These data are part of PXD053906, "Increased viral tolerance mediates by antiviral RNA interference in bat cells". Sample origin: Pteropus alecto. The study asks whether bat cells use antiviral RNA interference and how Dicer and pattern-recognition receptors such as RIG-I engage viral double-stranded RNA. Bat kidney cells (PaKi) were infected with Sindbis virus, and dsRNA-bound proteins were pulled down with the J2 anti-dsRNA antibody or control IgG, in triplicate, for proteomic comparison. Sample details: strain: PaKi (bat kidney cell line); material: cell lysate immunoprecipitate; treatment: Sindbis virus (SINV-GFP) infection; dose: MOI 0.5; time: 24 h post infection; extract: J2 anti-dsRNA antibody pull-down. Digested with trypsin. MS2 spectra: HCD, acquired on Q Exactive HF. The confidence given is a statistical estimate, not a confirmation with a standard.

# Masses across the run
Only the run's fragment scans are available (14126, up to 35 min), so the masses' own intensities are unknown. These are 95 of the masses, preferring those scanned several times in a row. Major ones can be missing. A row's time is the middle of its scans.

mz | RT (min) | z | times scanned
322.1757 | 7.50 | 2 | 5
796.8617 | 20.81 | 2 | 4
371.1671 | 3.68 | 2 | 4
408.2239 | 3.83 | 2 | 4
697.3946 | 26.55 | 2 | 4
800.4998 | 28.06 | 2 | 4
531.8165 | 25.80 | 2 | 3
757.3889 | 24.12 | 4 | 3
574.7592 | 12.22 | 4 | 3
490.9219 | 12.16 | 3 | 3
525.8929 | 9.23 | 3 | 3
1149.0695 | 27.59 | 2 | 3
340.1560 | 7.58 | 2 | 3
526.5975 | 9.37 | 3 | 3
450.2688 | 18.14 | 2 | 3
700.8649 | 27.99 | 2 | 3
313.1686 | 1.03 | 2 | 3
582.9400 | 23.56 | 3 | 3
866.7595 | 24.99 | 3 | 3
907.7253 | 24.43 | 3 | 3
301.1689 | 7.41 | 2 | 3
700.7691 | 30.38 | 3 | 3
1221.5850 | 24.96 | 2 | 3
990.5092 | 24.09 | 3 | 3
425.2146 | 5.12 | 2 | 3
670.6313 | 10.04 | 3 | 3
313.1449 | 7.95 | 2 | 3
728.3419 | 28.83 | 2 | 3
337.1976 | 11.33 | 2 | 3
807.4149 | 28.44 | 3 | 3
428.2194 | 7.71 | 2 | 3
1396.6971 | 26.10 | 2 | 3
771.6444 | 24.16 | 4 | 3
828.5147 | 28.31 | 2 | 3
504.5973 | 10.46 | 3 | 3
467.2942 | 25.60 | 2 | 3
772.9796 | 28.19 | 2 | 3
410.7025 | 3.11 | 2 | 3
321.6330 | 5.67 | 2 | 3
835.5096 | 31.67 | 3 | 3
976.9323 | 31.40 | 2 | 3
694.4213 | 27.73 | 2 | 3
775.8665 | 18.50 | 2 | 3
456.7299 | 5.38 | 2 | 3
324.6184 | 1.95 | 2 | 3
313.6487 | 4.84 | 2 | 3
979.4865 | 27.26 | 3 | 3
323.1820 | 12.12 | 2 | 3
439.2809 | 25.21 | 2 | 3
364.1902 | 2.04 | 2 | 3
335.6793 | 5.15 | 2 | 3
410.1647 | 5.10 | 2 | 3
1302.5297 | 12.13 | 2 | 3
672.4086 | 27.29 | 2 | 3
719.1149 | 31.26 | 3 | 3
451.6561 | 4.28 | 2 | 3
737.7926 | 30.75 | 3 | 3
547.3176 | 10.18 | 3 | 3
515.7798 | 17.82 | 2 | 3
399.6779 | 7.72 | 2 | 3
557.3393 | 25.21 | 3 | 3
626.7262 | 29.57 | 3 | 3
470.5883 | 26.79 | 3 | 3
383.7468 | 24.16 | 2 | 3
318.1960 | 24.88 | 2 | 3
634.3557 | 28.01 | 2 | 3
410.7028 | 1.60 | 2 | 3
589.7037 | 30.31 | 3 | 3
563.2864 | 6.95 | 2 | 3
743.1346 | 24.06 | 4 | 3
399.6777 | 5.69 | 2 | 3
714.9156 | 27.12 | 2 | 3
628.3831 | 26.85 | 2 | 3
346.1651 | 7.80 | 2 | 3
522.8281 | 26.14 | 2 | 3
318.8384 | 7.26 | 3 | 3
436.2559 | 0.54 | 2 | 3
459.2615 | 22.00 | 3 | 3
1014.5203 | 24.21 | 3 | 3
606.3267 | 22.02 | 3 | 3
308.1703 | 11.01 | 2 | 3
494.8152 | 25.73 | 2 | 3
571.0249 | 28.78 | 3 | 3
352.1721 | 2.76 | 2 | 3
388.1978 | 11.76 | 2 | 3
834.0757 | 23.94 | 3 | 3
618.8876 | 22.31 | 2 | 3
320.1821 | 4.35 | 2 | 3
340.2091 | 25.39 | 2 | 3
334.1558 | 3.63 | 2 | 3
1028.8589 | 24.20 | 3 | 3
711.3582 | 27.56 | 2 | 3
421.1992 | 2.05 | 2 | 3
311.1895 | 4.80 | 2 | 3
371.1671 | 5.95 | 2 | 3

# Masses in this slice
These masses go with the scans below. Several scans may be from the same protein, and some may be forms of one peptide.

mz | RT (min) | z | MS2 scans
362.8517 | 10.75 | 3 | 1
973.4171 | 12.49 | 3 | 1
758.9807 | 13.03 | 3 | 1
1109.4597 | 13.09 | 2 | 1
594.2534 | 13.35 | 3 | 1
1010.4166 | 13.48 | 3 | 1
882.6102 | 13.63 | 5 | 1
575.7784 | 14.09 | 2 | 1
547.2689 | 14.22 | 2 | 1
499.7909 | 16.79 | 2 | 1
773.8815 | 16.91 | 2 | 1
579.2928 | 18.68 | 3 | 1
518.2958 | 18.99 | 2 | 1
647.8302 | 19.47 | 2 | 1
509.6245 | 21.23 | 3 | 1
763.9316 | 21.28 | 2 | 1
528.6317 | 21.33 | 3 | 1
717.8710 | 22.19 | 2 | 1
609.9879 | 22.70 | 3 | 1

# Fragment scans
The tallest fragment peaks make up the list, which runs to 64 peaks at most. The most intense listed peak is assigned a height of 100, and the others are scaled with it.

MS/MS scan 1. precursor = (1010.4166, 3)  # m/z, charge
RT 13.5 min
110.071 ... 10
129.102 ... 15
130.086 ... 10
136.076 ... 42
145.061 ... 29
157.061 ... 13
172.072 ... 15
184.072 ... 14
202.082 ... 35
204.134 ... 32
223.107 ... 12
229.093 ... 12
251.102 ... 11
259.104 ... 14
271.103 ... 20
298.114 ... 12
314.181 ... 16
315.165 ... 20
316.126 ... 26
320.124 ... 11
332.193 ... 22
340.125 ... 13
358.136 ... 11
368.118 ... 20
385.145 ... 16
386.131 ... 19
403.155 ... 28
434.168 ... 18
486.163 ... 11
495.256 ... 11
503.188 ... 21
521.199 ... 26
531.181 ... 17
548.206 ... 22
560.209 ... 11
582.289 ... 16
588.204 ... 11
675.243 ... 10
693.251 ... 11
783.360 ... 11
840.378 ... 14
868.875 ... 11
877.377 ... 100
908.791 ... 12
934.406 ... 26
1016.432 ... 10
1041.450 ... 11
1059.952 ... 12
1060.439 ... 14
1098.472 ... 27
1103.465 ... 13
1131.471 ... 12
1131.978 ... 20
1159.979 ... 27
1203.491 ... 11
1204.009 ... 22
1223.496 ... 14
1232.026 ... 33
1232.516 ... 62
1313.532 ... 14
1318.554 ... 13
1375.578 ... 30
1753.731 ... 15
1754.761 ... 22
Candidates, best first:
#1 SGGNSYGSGGSSYNPGSHGGYGGGSGGGSSYQGK at M+1 (99%)
Peaks accounted for:
y20^2+: 877.377
imm Y: 136.076
b3: 202.082
y28^2+: 1232.026
y2: 204.134
y16: 1375.578
b2: 145.061
b5: 403.155
y26^2+: 1159.979
y13: 1098.472
y21^2+: 934.406
b4: 316.126
b6-18: 548.206
y3: 332.193
y3-17: 315.165
y25^2+ isotope: 1131.978
b5-17: 386.131
b5-18: 385.145
y3-18: 314.181
y5: 582.289
internal GN: 172.072
y20: 1753.731
y1-18: 129.102
internal GNS: 259.104
y28-17^2+: 1223.496
y29^2+: 1313.532
b3-18: 184.072
y9: 840.378
y15: 1318.554
y25^2+: 1131.471
b4-18: 298.114
internal GGN: 229.093
internal SY-28: 223.107
y4: 495.256
y12: 1041.450
internal SY: 251.102
b8-17: 693.251
y8: 783.360
y20-17^2+: 868.875
y27^2+: 1203.491
imm H: 110.071
y1-17: 130.086

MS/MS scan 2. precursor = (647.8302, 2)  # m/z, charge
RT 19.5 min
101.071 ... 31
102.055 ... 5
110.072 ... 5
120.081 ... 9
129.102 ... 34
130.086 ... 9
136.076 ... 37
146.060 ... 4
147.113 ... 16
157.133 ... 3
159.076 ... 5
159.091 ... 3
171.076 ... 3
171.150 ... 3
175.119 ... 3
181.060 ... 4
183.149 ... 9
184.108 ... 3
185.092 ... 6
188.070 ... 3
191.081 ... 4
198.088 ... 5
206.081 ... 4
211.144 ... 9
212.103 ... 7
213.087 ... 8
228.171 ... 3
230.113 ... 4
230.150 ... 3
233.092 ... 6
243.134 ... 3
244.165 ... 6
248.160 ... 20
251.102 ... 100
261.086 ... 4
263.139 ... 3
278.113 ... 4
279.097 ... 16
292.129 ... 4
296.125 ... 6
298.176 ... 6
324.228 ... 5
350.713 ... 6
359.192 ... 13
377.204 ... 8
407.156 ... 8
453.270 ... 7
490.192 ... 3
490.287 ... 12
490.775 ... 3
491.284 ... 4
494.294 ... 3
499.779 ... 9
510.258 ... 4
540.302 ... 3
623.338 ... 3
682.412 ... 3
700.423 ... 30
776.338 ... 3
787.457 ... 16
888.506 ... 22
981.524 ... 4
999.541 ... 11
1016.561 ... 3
Candidates, best first:
#1 DYQTSPLLETK (99%)
Peaks accounted for:
a2: 251.102
imm Y: 136.076
y1-18: 129.102
imm Q: 101.071
y6: 700.423
y8: 888.506
y2: 248.160
y1: 147.113
y7: 787.457
b2: 279.097
y3-18: 359.192
y4: 490.287
y9-17: 999.541
internal PL: 211.144
y9-18^2+: 499.779
y1-17: 130.086
internal PL-28: 183.149
y3: 377.204
b3: 407.156
internal PLLE: 453.270
internal QT-18: 212.103
internal SP: 185.092
y6^2+: 350.713
internal SPL: 298.176
imm E: 102.055
internal PLL: 324.228
internal QT: 230.113
b2-18: 261.086
internal YQ: 292.129
b4-18: 490.192
y6-18: 682.412
y2-18: 230.150
internal LE: 243.134
y9: 1016.561

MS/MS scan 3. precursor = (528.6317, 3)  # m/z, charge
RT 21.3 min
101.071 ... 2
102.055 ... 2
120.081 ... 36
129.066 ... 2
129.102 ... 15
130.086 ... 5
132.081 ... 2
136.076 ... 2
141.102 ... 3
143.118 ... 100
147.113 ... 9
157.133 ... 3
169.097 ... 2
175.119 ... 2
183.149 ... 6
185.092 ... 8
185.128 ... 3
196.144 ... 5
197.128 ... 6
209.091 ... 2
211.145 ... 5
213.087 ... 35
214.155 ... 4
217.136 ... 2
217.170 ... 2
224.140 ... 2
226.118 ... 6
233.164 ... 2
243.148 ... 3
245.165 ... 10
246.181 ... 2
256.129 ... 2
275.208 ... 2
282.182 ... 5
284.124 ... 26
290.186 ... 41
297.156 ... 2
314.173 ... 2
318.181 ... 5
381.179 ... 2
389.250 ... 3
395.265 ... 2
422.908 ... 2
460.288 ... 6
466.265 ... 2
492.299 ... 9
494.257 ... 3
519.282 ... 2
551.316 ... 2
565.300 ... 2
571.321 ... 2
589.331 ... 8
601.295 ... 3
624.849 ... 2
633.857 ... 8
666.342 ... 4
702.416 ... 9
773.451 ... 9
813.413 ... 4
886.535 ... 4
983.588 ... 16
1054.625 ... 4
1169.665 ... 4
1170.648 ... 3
Candidates, best first:
#1 [+57.0215]-LFPDAPLALEANKK (70%)
#2 another sequence or form (30%)
Peaks accounted for:
a1: 143.118
a2: 290.186
imm F: 120.081
internal PD: 213.087
internal PDA: 284.124
y9: 983.588
y1-18: 129.102
y7: 773.451
y6: 702.416
y1: 147.113
y9^2+: 492.299
y5: 589.331
y12^2+: 633.857
internal PD-28: 185.092
y4: 460.288
internal PL-28: 183.149
y1-17: 130.086
internal APL: 282.182
internal PL: 211.145
b2: 318.181
y10: 1054.625
y8: 886.535
y3: 389.250
b5: 601.295
internal LA: 185.128
internal LA-28: 157.133
internal AP-28: 141.102
internal PDAPLA: 565.300
y2: 275.208
internal AP: 169.097
y5-18: 571.321
y12-18^2+: 624.849
y12^3+: 422.908
internal ALE: 314.173
internal PLAL: 395.265
imm E: 102.055
internal PDAP: 381.179

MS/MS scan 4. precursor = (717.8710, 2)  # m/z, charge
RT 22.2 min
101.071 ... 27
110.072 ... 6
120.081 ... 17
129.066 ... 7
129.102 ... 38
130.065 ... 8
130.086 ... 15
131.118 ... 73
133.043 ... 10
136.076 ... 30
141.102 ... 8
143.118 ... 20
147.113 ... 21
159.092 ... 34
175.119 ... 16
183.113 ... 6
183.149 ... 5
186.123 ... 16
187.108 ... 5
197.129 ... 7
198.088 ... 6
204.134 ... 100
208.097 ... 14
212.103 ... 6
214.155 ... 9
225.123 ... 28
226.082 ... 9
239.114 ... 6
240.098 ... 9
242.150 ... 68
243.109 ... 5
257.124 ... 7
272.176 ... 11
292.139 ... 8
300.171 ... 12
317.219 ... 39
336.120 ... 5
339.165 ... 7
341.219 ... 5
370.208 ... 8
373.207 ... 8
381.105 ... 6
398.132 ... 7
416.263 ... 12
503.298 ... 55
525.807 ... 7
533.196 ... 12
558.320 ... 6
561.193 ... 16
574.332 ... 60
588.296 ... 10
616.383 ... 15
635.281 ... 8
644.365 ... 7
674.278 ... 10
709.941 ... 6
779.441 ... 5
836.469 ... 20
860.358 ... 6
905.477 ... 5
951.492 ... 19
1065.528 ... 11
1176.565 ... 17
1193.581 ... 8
Candidates, best first:
#1 LQQNN[+0.9840]GYIWIGK (99%)
Peaks accounted for:
y2: 204.134
b2: 242.150
y4: 503.298
y3: 317.219
y1-18: 129.102
imm W: 159.092
imm Y: 136.076
b2-17: 225.123
imm Q: 101.071
y1: 147.113
y7: 836.469
y8: 951.492
y10-17: 1176.565
y2-18: 186.123
y5: 616.383
y1-17: 130.086
internal IW: 300.171
internal IW-28: 272.176
y9: 1065.528
a2: 214.155
b3: 370.208
y10: 1193.581
internal QQ: 257.124
y6: 779.441
internal QN: 243.109
y2-17: 187.108
internal N[+0.9840]GY: 336.120

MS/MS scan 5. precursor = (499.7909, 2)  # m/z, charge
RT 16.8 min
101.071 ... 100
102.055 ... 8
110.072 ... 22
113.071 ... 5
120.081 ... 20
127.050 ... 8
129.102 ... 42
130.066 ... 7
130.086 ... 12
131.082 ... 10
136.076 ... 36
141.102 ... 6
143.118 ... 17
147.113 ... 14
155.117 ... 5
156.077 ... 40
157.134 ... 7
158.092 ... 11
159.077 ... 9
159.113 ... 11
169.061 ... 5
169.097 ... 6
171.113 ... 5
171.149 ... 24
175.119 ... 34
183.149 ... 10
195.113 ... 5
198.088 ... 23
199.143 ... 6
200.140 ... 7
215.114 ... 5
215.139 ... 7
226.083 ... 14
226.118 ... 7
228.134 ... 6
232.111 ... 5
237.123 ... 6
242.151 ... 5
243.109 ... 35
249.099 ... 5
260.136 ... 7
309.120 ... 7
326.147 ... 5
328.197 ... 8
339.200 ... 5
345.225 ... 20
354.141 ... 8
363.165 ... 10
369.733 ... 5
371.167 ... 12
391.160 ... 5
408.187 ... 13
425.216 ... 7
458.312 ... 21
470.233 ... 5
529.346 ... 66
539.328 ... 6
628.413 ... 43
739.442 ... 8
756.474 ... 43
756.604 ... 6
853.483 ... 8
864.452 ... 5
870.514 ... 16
Candidates, best first:
#1 [+57.0215]-ANQVAIGIR (75%)
#2 another sequence or form (25%)
Peaks accounted for:
a1: 101.071
y5: 529.346
y7: 756.474
y6: 628.413
b2: 243.109
y1: 175.119
y4: 458.312
y3: 345.225
internal VA-28: 143.118
y8: 870.514
b2-17: 226.083
b3: 371.167
y1-17: 158.092
y7-17: 739.442
y8-17: 853.483
y3-17: 328.197
b3-17: 354.141
internal QV-28: 200.140
internal QV: 228.134
a2: 215.114
b4: 470.233
internal AIG: 242.151
internal VA: 171.113

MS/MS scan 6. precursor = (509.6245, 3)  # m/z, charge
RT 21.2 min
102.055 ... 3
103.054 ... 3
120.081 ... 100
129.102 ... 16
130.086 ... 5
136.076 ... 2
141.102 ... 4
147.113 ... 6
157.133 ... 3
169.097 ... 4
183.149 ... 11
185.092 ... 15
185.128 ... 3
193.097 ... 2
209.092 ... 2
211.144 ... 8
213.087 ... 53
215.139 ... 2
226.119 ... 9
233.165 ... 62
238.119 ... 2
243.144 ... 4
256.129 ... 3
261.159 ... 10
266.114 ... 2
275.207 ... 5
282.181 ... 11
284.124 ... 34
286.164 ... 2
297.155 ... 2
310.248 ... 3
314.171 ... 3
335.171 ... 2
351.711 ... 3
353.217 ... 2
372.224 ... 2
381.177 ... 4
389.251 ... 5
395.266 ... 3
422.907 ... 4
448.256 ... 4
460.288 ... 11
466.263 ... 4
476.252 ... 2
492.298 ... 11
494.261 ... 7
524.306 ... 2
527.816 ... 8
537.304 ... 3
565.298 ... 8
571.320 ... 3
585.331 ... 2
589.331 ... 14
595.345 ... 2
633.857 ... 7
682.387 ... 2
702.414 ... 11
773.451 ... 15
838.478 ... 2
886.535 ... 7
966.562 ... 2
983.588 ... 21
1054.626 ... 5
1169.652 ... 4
Candidates, best first:
#1 LFPDAPLALEANKK (99%)
Peaks accounted for:
imm F: 120.081
a2: 233.165
internal PD: 213.087
internal PDA: 284.124
y9: 983.588
y1-18: 129.102
internal PD-28: 185.092
y7: 773.451
y5: 589.331
y6: 702.414
y4: 460.288
internal PL-28: 183.149
y9^2+: 492.298
internal APL: 282.181
b2: 261.159
internal PL: 211.144
internal PDAPLA: 565.298
y10^2+: 527.816
internal PDAPL: 494.261
y8: 886.535
y12^2+: 633.857
y1: 147.113
y10: 1054.626
y2: 275.207
y1-17: 130.086
y3: 389.251
internal NK: 243.144
y11: 1169.652
internal AP: 169.097
y12^3+: 422.907
internal PDAP: 381.177
internal AP-28: 141.102
imm E: 102.055
internal LA: 185.128
y5-18: 571.320
internal ALE: 314.171
y6^2+: 351.711
internal PLAL: 395.266
internal LA-28: 157.133
y5-18^2+: 286.164
y11^2+: 585.331
internal PLALE: 524.306
internal PLALEA: 595.345
y9-17: 966.562
y3-17: 372.224
internal APLA: 353.217

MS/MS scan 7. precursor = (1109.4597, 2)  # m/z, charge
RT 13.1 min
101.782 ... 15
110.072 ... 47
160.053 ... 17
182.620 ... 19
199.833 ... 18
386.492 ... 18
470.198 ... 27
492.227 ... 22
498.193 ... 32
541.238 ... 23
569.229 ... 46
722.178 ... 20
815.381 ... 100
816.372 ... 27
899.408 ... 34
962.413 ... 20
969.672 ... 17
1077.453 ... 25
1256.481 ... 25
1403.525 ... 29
Candidates, best first:
#1 GSSEHAESENLDM[+15.9949]PPEDETK (90%)
Peaks accounted for:
y7: 815.381
imm H: 110.072
b6: 569.229
b5: 498.193
b13: 1403.525
a5: 470.198
b12: 1256.481
y9: 1077.453
a6: 541.238
y4: 492.227
y8: 962.413

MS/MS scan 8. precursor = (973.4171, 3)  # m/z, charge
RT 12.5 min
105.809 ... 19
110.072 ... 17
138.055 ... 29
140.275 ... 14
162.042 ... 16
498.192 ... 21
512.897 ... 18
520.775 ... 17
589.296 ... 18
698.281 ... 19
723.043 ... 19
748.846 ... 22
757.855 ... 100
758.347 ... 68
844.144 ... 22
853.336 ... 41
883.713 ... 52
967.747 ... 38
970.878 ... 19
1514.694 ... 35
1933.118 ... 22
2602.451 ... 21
Candidates, best first:
#1 GSSEHAESENLDM[+15.9949]PPEDETKEGAGEQK at M+1 (60%)
#2 another sequence or form (40%)
Peaks accounted for:
y14^2+: 757.855
y14: 1514.694
y14-18^2+: 748.846
b5: 498.192
b7: 698.281
y6: 589.296
imm H: 110.072

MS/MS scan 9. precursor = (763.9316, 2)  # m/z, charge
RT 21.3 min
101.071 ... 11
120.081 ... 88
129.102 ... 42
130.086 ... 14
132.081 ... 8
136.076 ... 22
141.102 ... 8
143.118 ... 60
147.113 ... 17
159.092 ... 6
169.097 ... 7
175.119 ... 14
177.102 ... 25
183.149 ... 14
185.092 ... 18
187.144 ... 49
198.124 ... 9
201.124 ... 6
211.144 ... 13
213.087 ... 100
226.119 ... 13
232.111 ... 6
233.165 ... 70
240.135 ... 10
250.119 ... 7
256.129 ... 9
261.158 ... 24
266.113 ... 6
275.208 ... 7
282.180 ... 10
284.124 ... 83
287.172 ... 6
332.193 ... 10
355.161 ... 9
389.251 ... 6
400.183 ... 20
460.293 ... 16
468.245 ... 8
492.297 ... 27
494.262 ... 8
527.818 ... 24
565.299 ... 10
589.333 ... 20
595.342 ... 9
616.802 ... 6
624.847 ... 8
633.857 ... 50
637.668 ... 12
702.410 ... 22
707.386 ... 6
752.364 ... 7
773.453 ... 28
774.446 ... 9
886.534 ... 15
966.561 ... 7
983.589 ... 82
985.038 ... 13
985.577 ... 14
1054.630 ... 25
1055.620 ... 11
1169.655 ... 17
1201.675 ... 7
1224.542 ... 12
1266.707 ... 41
The same neutral mass as scan 6, in a different charge state and at about the same time. Shared peaks include that scan's y7, y8, y9, y9^2+, y10, y10^2+, y11 and y12^2+.
Candidates, best first:
#1 LFPDAPLALEANKK (99%)
Peaks accounted for:
internal PD: 213.087
imm F: 120.081
internal PDA: 284.124
y9: 983.589
a2: 233.165
y12^2+: 633.857
y1-18: 129.102
y12: 1266.707
y7: 773.453
y9^2+: 492.297
y10: 1054.630
b2: 261.158
y10^2+: 527.818
y6: 702.410
y5: 589.333
internal PD-28: 185.092
y1: 147.113
y11: 1169.655
y4: 460.293
y8: 886.534
internal PL-28: 183.149
y1-17: 130.086
internal PL: 211.144
internal APL: 282.180
internal PDAPLA: 565.299
internal PLALEA: 595.342
internal AP-28: 141.102
y12-18^2+: 624.847
internal PDAPL: 494.262
internal AP: 169.097
y9-17: 966.561
y2: 275.208
y13^2+: 707.386
y3: 389.251

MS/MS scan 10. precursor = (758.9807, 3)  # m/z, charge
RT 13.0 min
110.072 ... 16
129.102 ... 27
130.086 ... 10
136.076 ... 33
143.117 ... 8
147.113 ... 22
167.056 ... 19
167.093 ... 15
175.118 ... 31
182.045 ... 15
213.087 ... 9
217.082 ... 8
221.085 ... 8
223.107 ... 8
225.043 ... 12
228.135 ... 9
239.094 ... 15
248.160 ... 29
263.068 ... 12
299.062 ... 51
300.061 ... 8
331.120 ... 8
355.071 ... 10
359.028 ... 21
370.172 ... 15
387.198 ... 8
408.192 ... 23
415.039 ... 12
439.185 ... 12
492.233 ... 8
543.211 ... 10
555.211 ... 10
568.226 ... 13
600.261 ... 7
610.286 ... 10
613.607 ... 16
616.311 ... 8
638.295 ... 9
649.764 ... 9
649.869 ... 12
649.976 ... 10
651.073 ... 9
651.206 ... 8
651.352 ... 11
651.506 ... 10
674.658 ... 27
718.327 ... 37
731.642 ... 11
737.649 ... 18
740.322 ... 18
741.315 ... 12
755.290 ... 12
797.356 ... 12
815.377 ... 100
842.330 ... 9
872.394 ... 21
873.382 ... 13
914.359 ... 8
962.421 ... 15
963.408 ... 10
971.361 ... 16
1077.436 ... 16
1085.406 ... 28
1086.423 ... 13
Candidates, best first:
#1 GSSEH[+57.0215]AESENLDM[+15.9949]PPEDETK (30%)
#2 [+57.0215]-GSSEHAESENLDM[+15.9949]PPEDETK (25%)
#3 GSSE[+57.0215]HAESENLDM[+15.9949]PPEDETK (15%)
#4 another sequence or form (30%)
Peaks accounted for under the best match:
y7: 815.377
y6: 718.327
y2: 248.160
b10: 1085.406
y1-18: 129.102
y7^2+: 408.192
y1: 147.113
parent-64^3+: 737.649
imm H: 110.072
y9: 1077.436
b9: 971.361
y8: 962.421
internal PPEDE: 568.226
b7: 755.290
y7-18: 797.356
y1-17: 130.086
b10^2+: 543.211
b5: 555.211
b8: 842.330
y4: 492.233

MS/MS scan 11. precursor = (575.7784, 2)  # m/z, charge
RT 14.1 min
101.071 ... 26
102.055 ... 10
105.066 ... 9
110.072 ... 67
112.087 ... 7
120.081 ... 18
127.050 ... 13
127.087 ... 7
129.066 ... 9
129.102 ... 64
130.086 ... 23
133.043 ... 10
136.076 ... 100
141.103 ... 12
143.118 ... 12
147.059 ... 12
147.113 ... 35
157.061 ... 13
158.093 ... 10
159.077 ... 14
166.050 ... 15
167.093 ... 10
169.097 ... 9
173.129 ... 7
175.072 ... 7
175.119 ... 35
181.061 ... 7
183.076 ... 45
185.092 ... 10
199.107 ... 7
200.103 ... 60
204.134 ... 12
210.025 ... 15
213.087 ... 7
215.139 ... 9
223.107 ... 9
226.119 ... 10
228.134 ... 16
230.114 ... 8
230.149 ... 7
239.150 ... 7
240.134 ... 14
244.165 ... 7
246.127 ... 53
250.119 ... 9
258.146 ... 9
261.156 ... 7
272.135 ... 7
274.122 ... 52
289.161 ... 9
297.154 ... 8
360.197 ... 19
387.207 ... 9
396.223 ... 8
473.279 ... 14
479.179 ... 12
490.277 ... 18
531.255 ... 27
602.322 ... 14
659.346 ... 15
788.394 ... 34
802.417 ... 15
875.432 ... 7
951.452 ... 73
Candidates, best first:
#1 AQYEE[+57.0215]IANR (50%)
#2 AQYE[+57.0215]EIANR (25%)
#3 another sequence or form (25%)
Peaks accounted for under the best match:
imm Y: 136.076
y7: 951.452
b2: 200.103
b2-17: 183.076
y1: 175.119
y6: 788.394
y8-18^2+: 531.255
imm Q: 101.071
y3: 360.197
y5: 659.346
y4: 473.279
internal YEE[+57.0215]: 479.179
y1-17: 158.093
imm E: 102.055
y2: 289.161
imm R-17: 112.087
y2-17: 272.135

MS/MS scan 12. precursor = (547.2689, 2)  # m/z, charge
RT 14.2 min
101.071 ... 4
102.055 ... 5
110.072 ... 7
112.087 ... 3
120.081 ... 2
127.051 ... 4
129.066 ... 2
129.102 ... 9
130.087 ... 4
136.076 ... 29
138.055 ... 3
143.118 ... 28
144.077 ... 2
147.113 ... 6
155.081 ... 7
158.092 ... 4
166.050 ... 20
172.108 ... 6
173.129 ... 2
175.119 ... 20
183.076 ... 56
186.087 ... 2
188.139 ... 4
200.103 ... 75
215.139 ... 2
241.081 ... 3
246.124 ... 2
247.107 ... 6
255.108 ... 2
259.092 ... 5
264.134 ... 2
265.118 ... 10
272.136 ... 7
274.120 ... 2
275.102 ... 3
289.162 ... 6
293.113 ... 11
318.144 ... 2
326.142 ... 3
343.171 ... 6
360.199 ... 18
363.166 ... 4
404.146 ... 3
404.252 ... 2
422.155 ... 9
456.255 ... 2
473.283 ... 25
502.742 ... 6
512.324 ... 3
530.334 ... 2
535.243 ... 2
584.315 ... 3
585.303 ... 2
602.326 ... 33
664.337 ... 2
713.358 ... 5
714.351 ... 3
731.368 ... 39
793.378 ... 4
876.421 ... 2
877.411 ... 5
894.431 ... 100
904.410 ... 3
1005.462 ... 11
Candidates, best first:
#1 AQYEEIANR (99%)
Peaks accounted for:
y7: 894.431
b2: 200.103
b2-17: 183.076
y6: 731.368
y5: 602.326
imm Y: 136.076
y4: 473.283
y1: 175.119
y3: 360.199
internal YE: 293.113
y8-17: 1005.462
internal YE-28: 265.118
internal YEE: 422.155
y2-17: 272.136
a2: 172.108
y3-17: 343.171
y8-18^2+: 502.742
y2: 289.162
internal EE: 259.092
y6-18: 713.358
imm E: 102.055
y7-17: 877.411
y1-17: 158.092
b3: 363.166
imm Q: 101.071
y5-18: 584.315
internal YE-18: 275.102
internal YEE-18: 404.146
internal EE-18: 241.081
imm R-17: 112.087
internal AN: 186.087
y5-17: 585.303
y4-17: 456.255
y7-18: 876.421
internal YEEI: 535.243

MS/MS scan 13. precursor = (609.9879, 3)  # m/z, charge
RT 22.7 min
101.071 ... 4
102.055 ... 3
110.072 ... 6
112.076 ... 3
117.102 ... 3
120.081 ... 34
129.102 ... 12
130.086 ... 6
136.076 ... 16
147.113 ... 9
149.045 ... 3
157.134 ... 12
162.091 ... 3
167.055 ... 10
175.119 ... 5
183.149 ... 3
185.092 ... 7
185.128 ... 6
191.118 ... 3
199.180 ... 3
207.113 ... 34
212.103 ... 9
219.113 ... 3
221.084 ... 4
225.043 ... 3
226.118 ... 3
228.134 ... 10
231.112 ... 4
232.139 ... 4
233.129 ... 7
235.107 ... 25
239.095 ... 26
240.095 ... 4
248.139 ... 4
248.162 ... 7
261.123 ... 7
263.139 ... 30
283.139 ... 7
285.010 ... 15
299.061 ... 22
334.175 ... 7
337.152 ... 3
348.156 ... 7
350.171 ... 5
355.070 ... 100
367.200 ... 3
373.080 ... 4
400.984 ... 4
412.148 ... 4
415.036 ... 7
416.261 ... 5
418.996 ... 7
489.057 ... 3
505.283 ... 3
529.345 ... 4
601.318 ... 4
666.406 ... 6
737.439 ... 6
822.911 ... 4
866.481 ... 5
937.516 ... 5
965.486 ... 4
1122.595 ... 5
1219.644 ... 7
Candidates, best first:
#1 SFVQFPNAAEAHLALGR (99%)
Peaks accounted for:
imm F: 120.081
a2: 207.113
b2: 235.107
y12: 1219.644
b3: 334.175
internal PNA: 283.139
y6: 666.406
imm H: 110.072
y7: 737.439
y9: 937.516
y1: 175.119
y8: 866.481
y4: 416.261
y11: 1122.595
y5: 529.345
y12-18^2+: 601.318
imm Q: 101.071
y2: 232.139
imm E: 102.055

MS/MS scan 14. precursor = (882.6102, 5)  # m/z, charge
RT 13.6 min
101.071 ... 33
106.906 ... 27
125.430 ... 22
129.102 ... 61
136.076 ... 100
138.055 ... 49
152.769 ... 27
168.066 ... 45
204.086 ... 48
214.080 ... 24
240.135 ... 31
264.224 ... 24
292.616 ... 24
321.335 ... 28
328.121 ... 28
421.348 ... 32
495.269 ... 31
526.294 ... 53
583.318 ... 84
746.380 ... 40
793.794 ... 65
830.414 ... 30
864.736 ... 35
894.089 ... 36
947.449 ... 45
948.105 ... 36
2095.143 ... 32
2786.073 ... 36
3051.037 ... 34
Candidates, best first:
#1 KQPHGGQQKPSYGSGYQSHPGQQQSYNQSQYSNYGPPQGK at M+1 (60%)
#2 another sequence or form (40%)
Peaks accounted for:
imm Y: 136.076
y6: 583.318
y1-18: 129.102
y5: 526.294
y9: 947.449
y7: 746.380
imm Q: 101.071
b2-17: 240.135
b9^2+: 495.269

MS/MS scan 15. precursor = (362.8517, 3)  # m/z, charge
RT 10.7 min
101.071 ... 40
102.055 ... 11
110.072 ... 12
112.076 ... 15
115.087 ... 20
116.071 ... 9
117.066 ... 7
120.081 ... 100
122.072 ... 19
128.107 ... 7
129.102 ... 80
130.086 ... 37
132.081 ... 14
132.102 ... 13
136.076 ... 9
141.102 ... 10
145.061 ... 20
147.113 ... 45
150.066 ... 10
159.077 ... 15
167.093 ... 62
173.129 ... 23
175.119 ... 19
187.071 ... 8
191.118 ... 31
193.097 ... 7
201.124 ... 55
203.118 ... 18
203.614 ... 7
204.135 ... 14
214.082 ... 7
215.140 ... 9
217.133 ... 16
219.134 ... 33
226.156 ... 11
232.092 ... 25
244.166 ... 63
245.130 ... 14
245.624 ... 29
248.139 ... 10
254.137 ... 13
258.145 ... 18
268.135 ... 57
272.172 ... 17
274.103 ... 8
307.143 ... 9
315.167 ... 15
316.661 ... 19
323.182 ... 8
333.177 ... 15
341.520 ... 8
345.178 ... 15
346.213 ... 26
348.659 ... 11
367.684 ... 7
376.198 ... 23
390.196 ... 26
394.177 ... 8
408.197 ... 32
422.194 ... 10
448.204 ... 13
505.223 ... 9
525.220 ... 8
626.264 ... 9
Candidates, best first:
#1 H[+57.0215]KEM[+15.9949]PFPK (20%)
#2 [+57.0215]-HKEM[+15.9949]PFPK (15%)
#3 HK[+57.0215]EM[+15.9949]PFPK (10%)
#4 another sequence or form (55%)
Peaks accounted for under the best match:
imm F: 120.081
y1-18: 129.102
y2: 244.166
a1: 167.093
y1: 147.113
y1-17: 130.086
imm H: 110.072
y2-18: 226.156
imm E: 102.055
b5^2+: 348.659
b6^2+: 422.194
parent-64^3+: 341.520
b2: 323.182

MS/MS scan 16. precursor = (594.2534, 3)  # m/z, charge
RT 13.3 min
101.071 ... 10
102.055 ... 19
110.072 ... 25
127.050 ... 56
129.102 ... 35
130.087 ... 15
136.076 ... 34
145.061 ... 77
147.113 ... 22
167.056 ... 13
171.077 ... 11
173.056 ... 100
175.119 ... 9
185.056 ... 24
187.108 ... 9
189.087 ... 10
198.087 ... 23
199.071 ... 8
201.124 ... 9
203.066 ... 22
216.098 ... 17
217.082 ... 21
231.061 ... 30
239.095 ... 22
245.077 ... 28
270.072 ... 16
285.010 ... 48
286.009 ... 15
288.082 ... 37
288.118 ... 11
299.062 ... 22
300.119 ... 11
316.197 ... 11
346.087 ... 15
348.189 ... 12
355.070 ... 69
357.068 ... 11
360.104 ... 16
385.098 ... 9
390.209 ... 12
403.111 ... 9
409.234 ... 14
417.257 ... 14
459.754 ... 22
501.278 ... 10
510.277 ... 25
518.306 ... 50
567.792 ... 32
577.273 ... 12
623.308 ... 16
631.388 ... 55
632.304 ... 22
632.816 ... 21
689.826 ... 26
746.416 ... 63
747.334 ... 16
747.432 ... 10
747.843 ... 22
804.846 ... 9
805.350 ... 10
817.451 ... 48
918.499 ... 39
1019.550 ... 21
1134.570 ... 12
Candidates, best first:
#1 DGDDDEDTTADITNRK (99%)
Peaks accounted for:
b2: 173.056
a2: 145.061
y6: 746.416
y5: 631.388
y4: 518.306
y7: 817.451
y8: 918.499
b3: 288.082
y1-18: 129.102
y10^2+: 567.792
internal DD: 231.061
internal DE: 245.077
y12^2+: 689.826
y9^2+: 510.277
internal TN-18: 198.087
internal DD-28: 203.066
y1: 147.113
y8^2+: 459.754
y9: 1019.550
internal DT: 217.082
imm E: 102.055
internal TN: 216.098
internal DDE: 360.104
y11-18^2+: 623.308
b3-18: 270.072
y13^2+: 747.334
internal DDD: 346.087
y1-17: 130.087
y3: 417.257
y7^2+: 409.234
y10: 1134.570
y5^2+: 316.197
internal TAD: 288.118
internal DT-28: 189.087
y14^2+ isotope: 805.350
y4-17: 501.278
b4: 403.111
b4-18: 385.098
y14^2+: 804.846
internal DT-18: 199.071

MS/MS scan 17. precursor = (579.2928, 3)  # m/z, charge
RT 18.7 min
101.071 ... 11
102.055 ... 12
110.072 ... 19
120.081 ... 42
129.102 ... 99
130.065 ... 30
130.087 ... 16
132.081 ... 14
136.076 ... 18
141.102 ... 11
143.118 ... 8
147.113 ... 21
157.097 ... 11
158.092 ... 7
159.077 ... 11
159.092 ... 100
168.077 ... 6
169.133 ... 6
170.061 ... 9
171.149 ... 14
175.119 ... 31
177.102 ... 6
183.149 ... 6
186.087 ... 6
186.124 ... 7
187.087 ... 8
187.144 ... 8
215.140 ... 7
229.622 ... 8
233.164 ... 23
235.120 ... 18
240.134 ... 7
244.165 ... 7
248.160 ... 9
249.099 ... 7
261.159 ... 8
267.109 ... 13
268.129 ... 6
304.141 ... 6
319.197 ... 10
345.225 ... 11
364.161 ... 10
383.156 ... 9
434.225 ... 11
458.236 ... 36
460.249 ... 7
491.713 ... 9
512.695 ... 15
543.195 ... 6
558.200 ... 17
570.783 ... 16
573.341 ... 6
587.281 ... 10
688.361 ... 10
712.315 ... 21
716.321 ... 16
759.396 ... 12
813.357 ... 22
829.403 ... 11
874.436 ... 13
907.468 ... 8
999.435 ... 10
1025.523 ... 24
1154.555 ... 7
Candidates, best first:
#1 IFSPHEPVLEEPADR (99%)
Peaks accounted for:
imm F: 120.081
y4: 458.236
y1: 175.119
y9: 1025.523
a2: 233.164
imm H: 110.072
y6: 716.321
imm E: 102.055
y7: 829.403
internal PHE: 364.161
b12^2+: 688.361
y5: 587.281
b2: 261.159
y4^2+: 229.622
b8: 907.468
y10: 1154.555
y1-17: 158.092

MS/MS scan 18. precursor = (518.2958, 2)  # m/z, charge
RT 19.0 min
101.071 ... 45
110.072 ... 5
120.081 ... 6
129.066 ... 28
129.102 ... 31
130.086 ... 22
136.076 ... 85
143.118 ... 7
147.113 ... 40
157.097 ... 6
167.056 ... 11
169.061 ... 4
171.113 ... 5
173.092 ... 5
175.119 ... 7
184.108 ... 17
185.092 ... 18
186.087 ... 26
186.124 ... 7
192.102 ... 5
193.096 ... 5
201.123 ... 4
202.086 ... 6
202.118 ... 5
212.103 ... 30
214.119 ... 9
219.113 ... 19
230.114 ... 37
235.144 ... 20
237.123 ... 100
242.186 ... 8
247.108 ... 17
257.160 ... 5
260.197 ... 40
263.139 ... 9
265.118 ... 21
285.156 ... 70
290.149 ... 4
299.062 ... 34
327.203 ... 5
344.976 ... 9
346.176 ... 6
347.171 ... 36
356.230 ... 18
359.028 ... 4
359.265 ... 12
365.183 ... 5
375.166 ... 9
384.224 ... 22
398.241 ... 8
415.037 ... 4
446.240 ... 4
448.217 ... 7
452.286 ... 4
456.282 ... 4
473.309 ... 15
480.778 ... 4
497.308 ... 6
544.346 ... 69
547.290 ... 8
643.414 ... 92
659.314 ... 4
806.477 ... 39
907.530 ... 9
Candidates, best first:
#1 GATYVANVLK (99%)
Peaks accounted for:
internal TY-28: 237.123
y6: 643.414
imm Y: 136.076
internal VAN: 285.156
y5: 544.346
a2: 101.071
y1: 147.113
y2: 260.197
y7: 806.477
b3: 230.114
y1-18: 129.102
b3-18: 212.103
b2: 129.066
internal AN: 186.087
y1-17: 130.086
internal VANV: 384.224
internal TY: 265.118
internal YV-28: 235.144
internal TY-18: 247.108
y4: 473.309
y3: 359.265
internal YV: 263.139
y8: 907.530
internal NV: 214.119
b4-18: 375.166
internal ANVL: 398.241
y2-18: 242.186
internal NV-28: 186.124
internal YVAN: 448.217
internal VA-28: 143.118
internal VA: 171.113
internal NVL: 327.203
internal AT: 173.092
a3: 202.118
y9-18^2+: 480.778
y4-17: 456.282
b7-18: 659.314

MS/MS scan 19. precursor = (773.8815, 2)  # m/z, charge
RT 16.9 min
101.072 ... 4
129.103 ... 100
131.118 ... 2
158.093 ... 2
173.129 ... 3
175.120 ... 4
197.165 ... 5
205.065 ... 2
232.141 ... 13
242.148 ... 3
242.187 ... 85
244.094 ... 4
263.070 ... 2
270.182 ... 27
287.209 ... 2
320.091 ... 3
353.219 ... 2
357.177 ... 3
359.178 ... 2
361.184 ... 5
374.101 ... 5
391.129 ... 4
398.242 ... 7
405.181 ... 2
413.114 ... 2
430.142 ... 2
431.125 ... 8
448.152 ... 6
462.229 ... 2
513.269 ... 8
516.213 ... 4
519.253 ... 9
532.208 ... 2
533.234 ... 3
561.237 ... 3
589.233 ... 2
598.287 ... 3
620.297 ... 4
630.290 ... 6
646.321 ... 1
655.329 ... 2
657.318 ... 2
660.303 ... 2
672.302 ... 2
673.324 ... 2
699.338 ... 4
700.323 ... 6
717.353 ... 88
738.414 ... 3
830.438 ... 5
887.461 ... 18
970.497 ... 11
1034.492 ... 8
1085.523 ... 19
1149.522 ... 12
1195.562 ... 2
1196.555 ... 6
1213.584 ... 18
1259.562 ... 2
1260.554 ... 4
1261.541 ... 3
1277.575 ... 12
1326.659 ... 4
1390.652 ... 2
Candidates, best first:
#1 [+57.0215]-VLQDM[+15.9949]GLPTGTEGR (85%)
#2 another sequence or form (15%)
Peaks accounted for:
a1: 129.103
y7: 717.353
a2: 242.187
b2: 270.182
b10: 1085.523
y12-64: 1213.584
y9: 887.461
y2: 232.141
y12: 1277.575
y11: 1149.522
y10-64: 970.497
y5: 519.253
y10: 1034.492
b4: 513.269
b3: 398.242
y7-17: 700.323
y12-18^2+: 630.290
internal QDM[+15.9949]G: 448.152
y8: 830.438
y3: 361.184
y1: 175.120
imm Q: 101.072
y6: 620.297
y13-64: 1326.659
y12-17: 1260.554
internal QD: 244.094
y7-18: 699.338
internal QDM[+15.9949]: 391.129
internal DM[+15.9949]G: 320.091
internal LQD: 357.177
internal DM[+15.9949]: 263.070
y4: 462.229
y13: 1390.652
y1-17: 158.093
y12-18: 1259.562
internal M[+15.9949]G: 205.065
b5: 660.303
y7^2+: 359.178

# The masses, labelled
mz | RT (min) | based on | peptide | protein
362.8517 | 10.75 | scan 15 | H[+57.0215]KEM[+15.9949]PFPK (only a guess) | CSN2 of Bos taurus, a contaminant, if the peptide is right
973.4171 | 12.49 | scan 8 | GSSEHAESENLDM[+15.9949]PPEDETKEGAGEQK at M+1 (uncertain) | Interleukin enhancer-binding factor 3 (L5L332), if the peptide is right
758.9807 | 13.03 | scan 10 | GSSEH[+57.0215]AESENLDM[+15.9949]PPEDETK (only a guess) | Interleukin enhancer-binding factor 3 (L5L332), if the peptide is right
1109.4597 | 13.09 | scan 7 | GSSEHAESENLDM[+15.9949]PPEDETK | Interleukin enhancer-binding factor 3 (L5L332)
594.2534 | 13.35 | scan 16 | DGDDDEDTTADITNRK | Scinderin (L5KNQ4)
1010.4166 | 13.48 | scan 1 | SGGNSYGSGGSSYNPGSHGGYGGGSGGGSSYQGK at M+1 | Interleukin enhancer-binding factor 3 (L5L332)
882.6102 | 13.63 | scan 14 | KQPHGGQQKPSYGSGYQSHPGQQQSYNQSQYSNYGPPQGK at M+1 (uncertain) | Interleukin enhancer-binding factor 3 (L5L332), if the peptide is right
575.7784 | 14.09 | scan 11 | AQYEE[+57.0215]IANR (only a guess) | KRT5 of Homo sapiens (or a close relative), a contaminant, if the peptide is right
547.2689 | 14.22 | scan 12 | AQYEEIANR | KRT5 of Homo sapiens (or a close relative), a contaminant
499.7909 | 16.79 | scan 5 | [+57.0215]-ANQVAIGIR (uncertain) | Scinderin (L5KNQ4), if the peptide is right
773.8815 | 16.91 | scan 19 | [+57.0215]-VLQDM[+15.9949]GLPTGTEGR | Interleukin enhancer-binding factor 3 (L5L332)
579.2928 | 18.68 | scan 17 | IFSPHEPVLEEPADR | Double-stranded RNA-specific editase 1 (L5JX02)
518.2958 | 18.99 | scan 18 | GATYVANVLK | Scinderin (L5KNQ4)
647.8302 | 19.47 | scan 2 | DYQTSPLLETK | Scinderin (L5KNQ4)
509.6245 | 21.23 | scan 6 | LFPDAPLALEANKK | Interleukin enhancer-binding factor 3 (L5L332)
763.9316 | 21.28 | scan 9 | LFPDAPLALEANKK | Interleukin enhancer-binding factor 3 (L5L332)
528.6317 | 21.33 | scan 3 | [+57.0215]-LFPDAPLALEANKK (uncertain) | Interleukin enhancer-binding factor 3 (L5L332), if the peptide is right
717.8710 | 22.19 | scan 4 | LQQNN[+0.9840]GYIWIGK | Scinderin (L5KNQ4)
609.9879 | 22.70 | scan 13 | SFVQFPNAAEAHLALGR | Double-stranded RNA-specific editase 1 (L5JX02)

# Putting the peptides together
- Scans 1, 6, 7, 9 and 19: 4 peptides of Interleukin enhancer-binding factor 3 (PAL_GLEAN10002415, L5L332). These scans cover residues 84-103, 458-471, 584-597 and 813-846 of its 892 residues. Scans 3, 8, 10 and 14 may belong here too.
- Scans 2, 4, 16 and 18: 4 peptides of Scinderin (PAL_GLEAN10021783, L5KNQ4). These scans cover residues 232-247, 545-556, 565-574 and 598-608 of its 715 residues. Scan 5 may belong here too.
- Scans 13 and 17: 2 peptides of Double-stranded RNA-specific editase 1 (PAL_GLEAN10002950, L5JX02). These scans cover residues 58-74 and 373-387 of its 531 residues.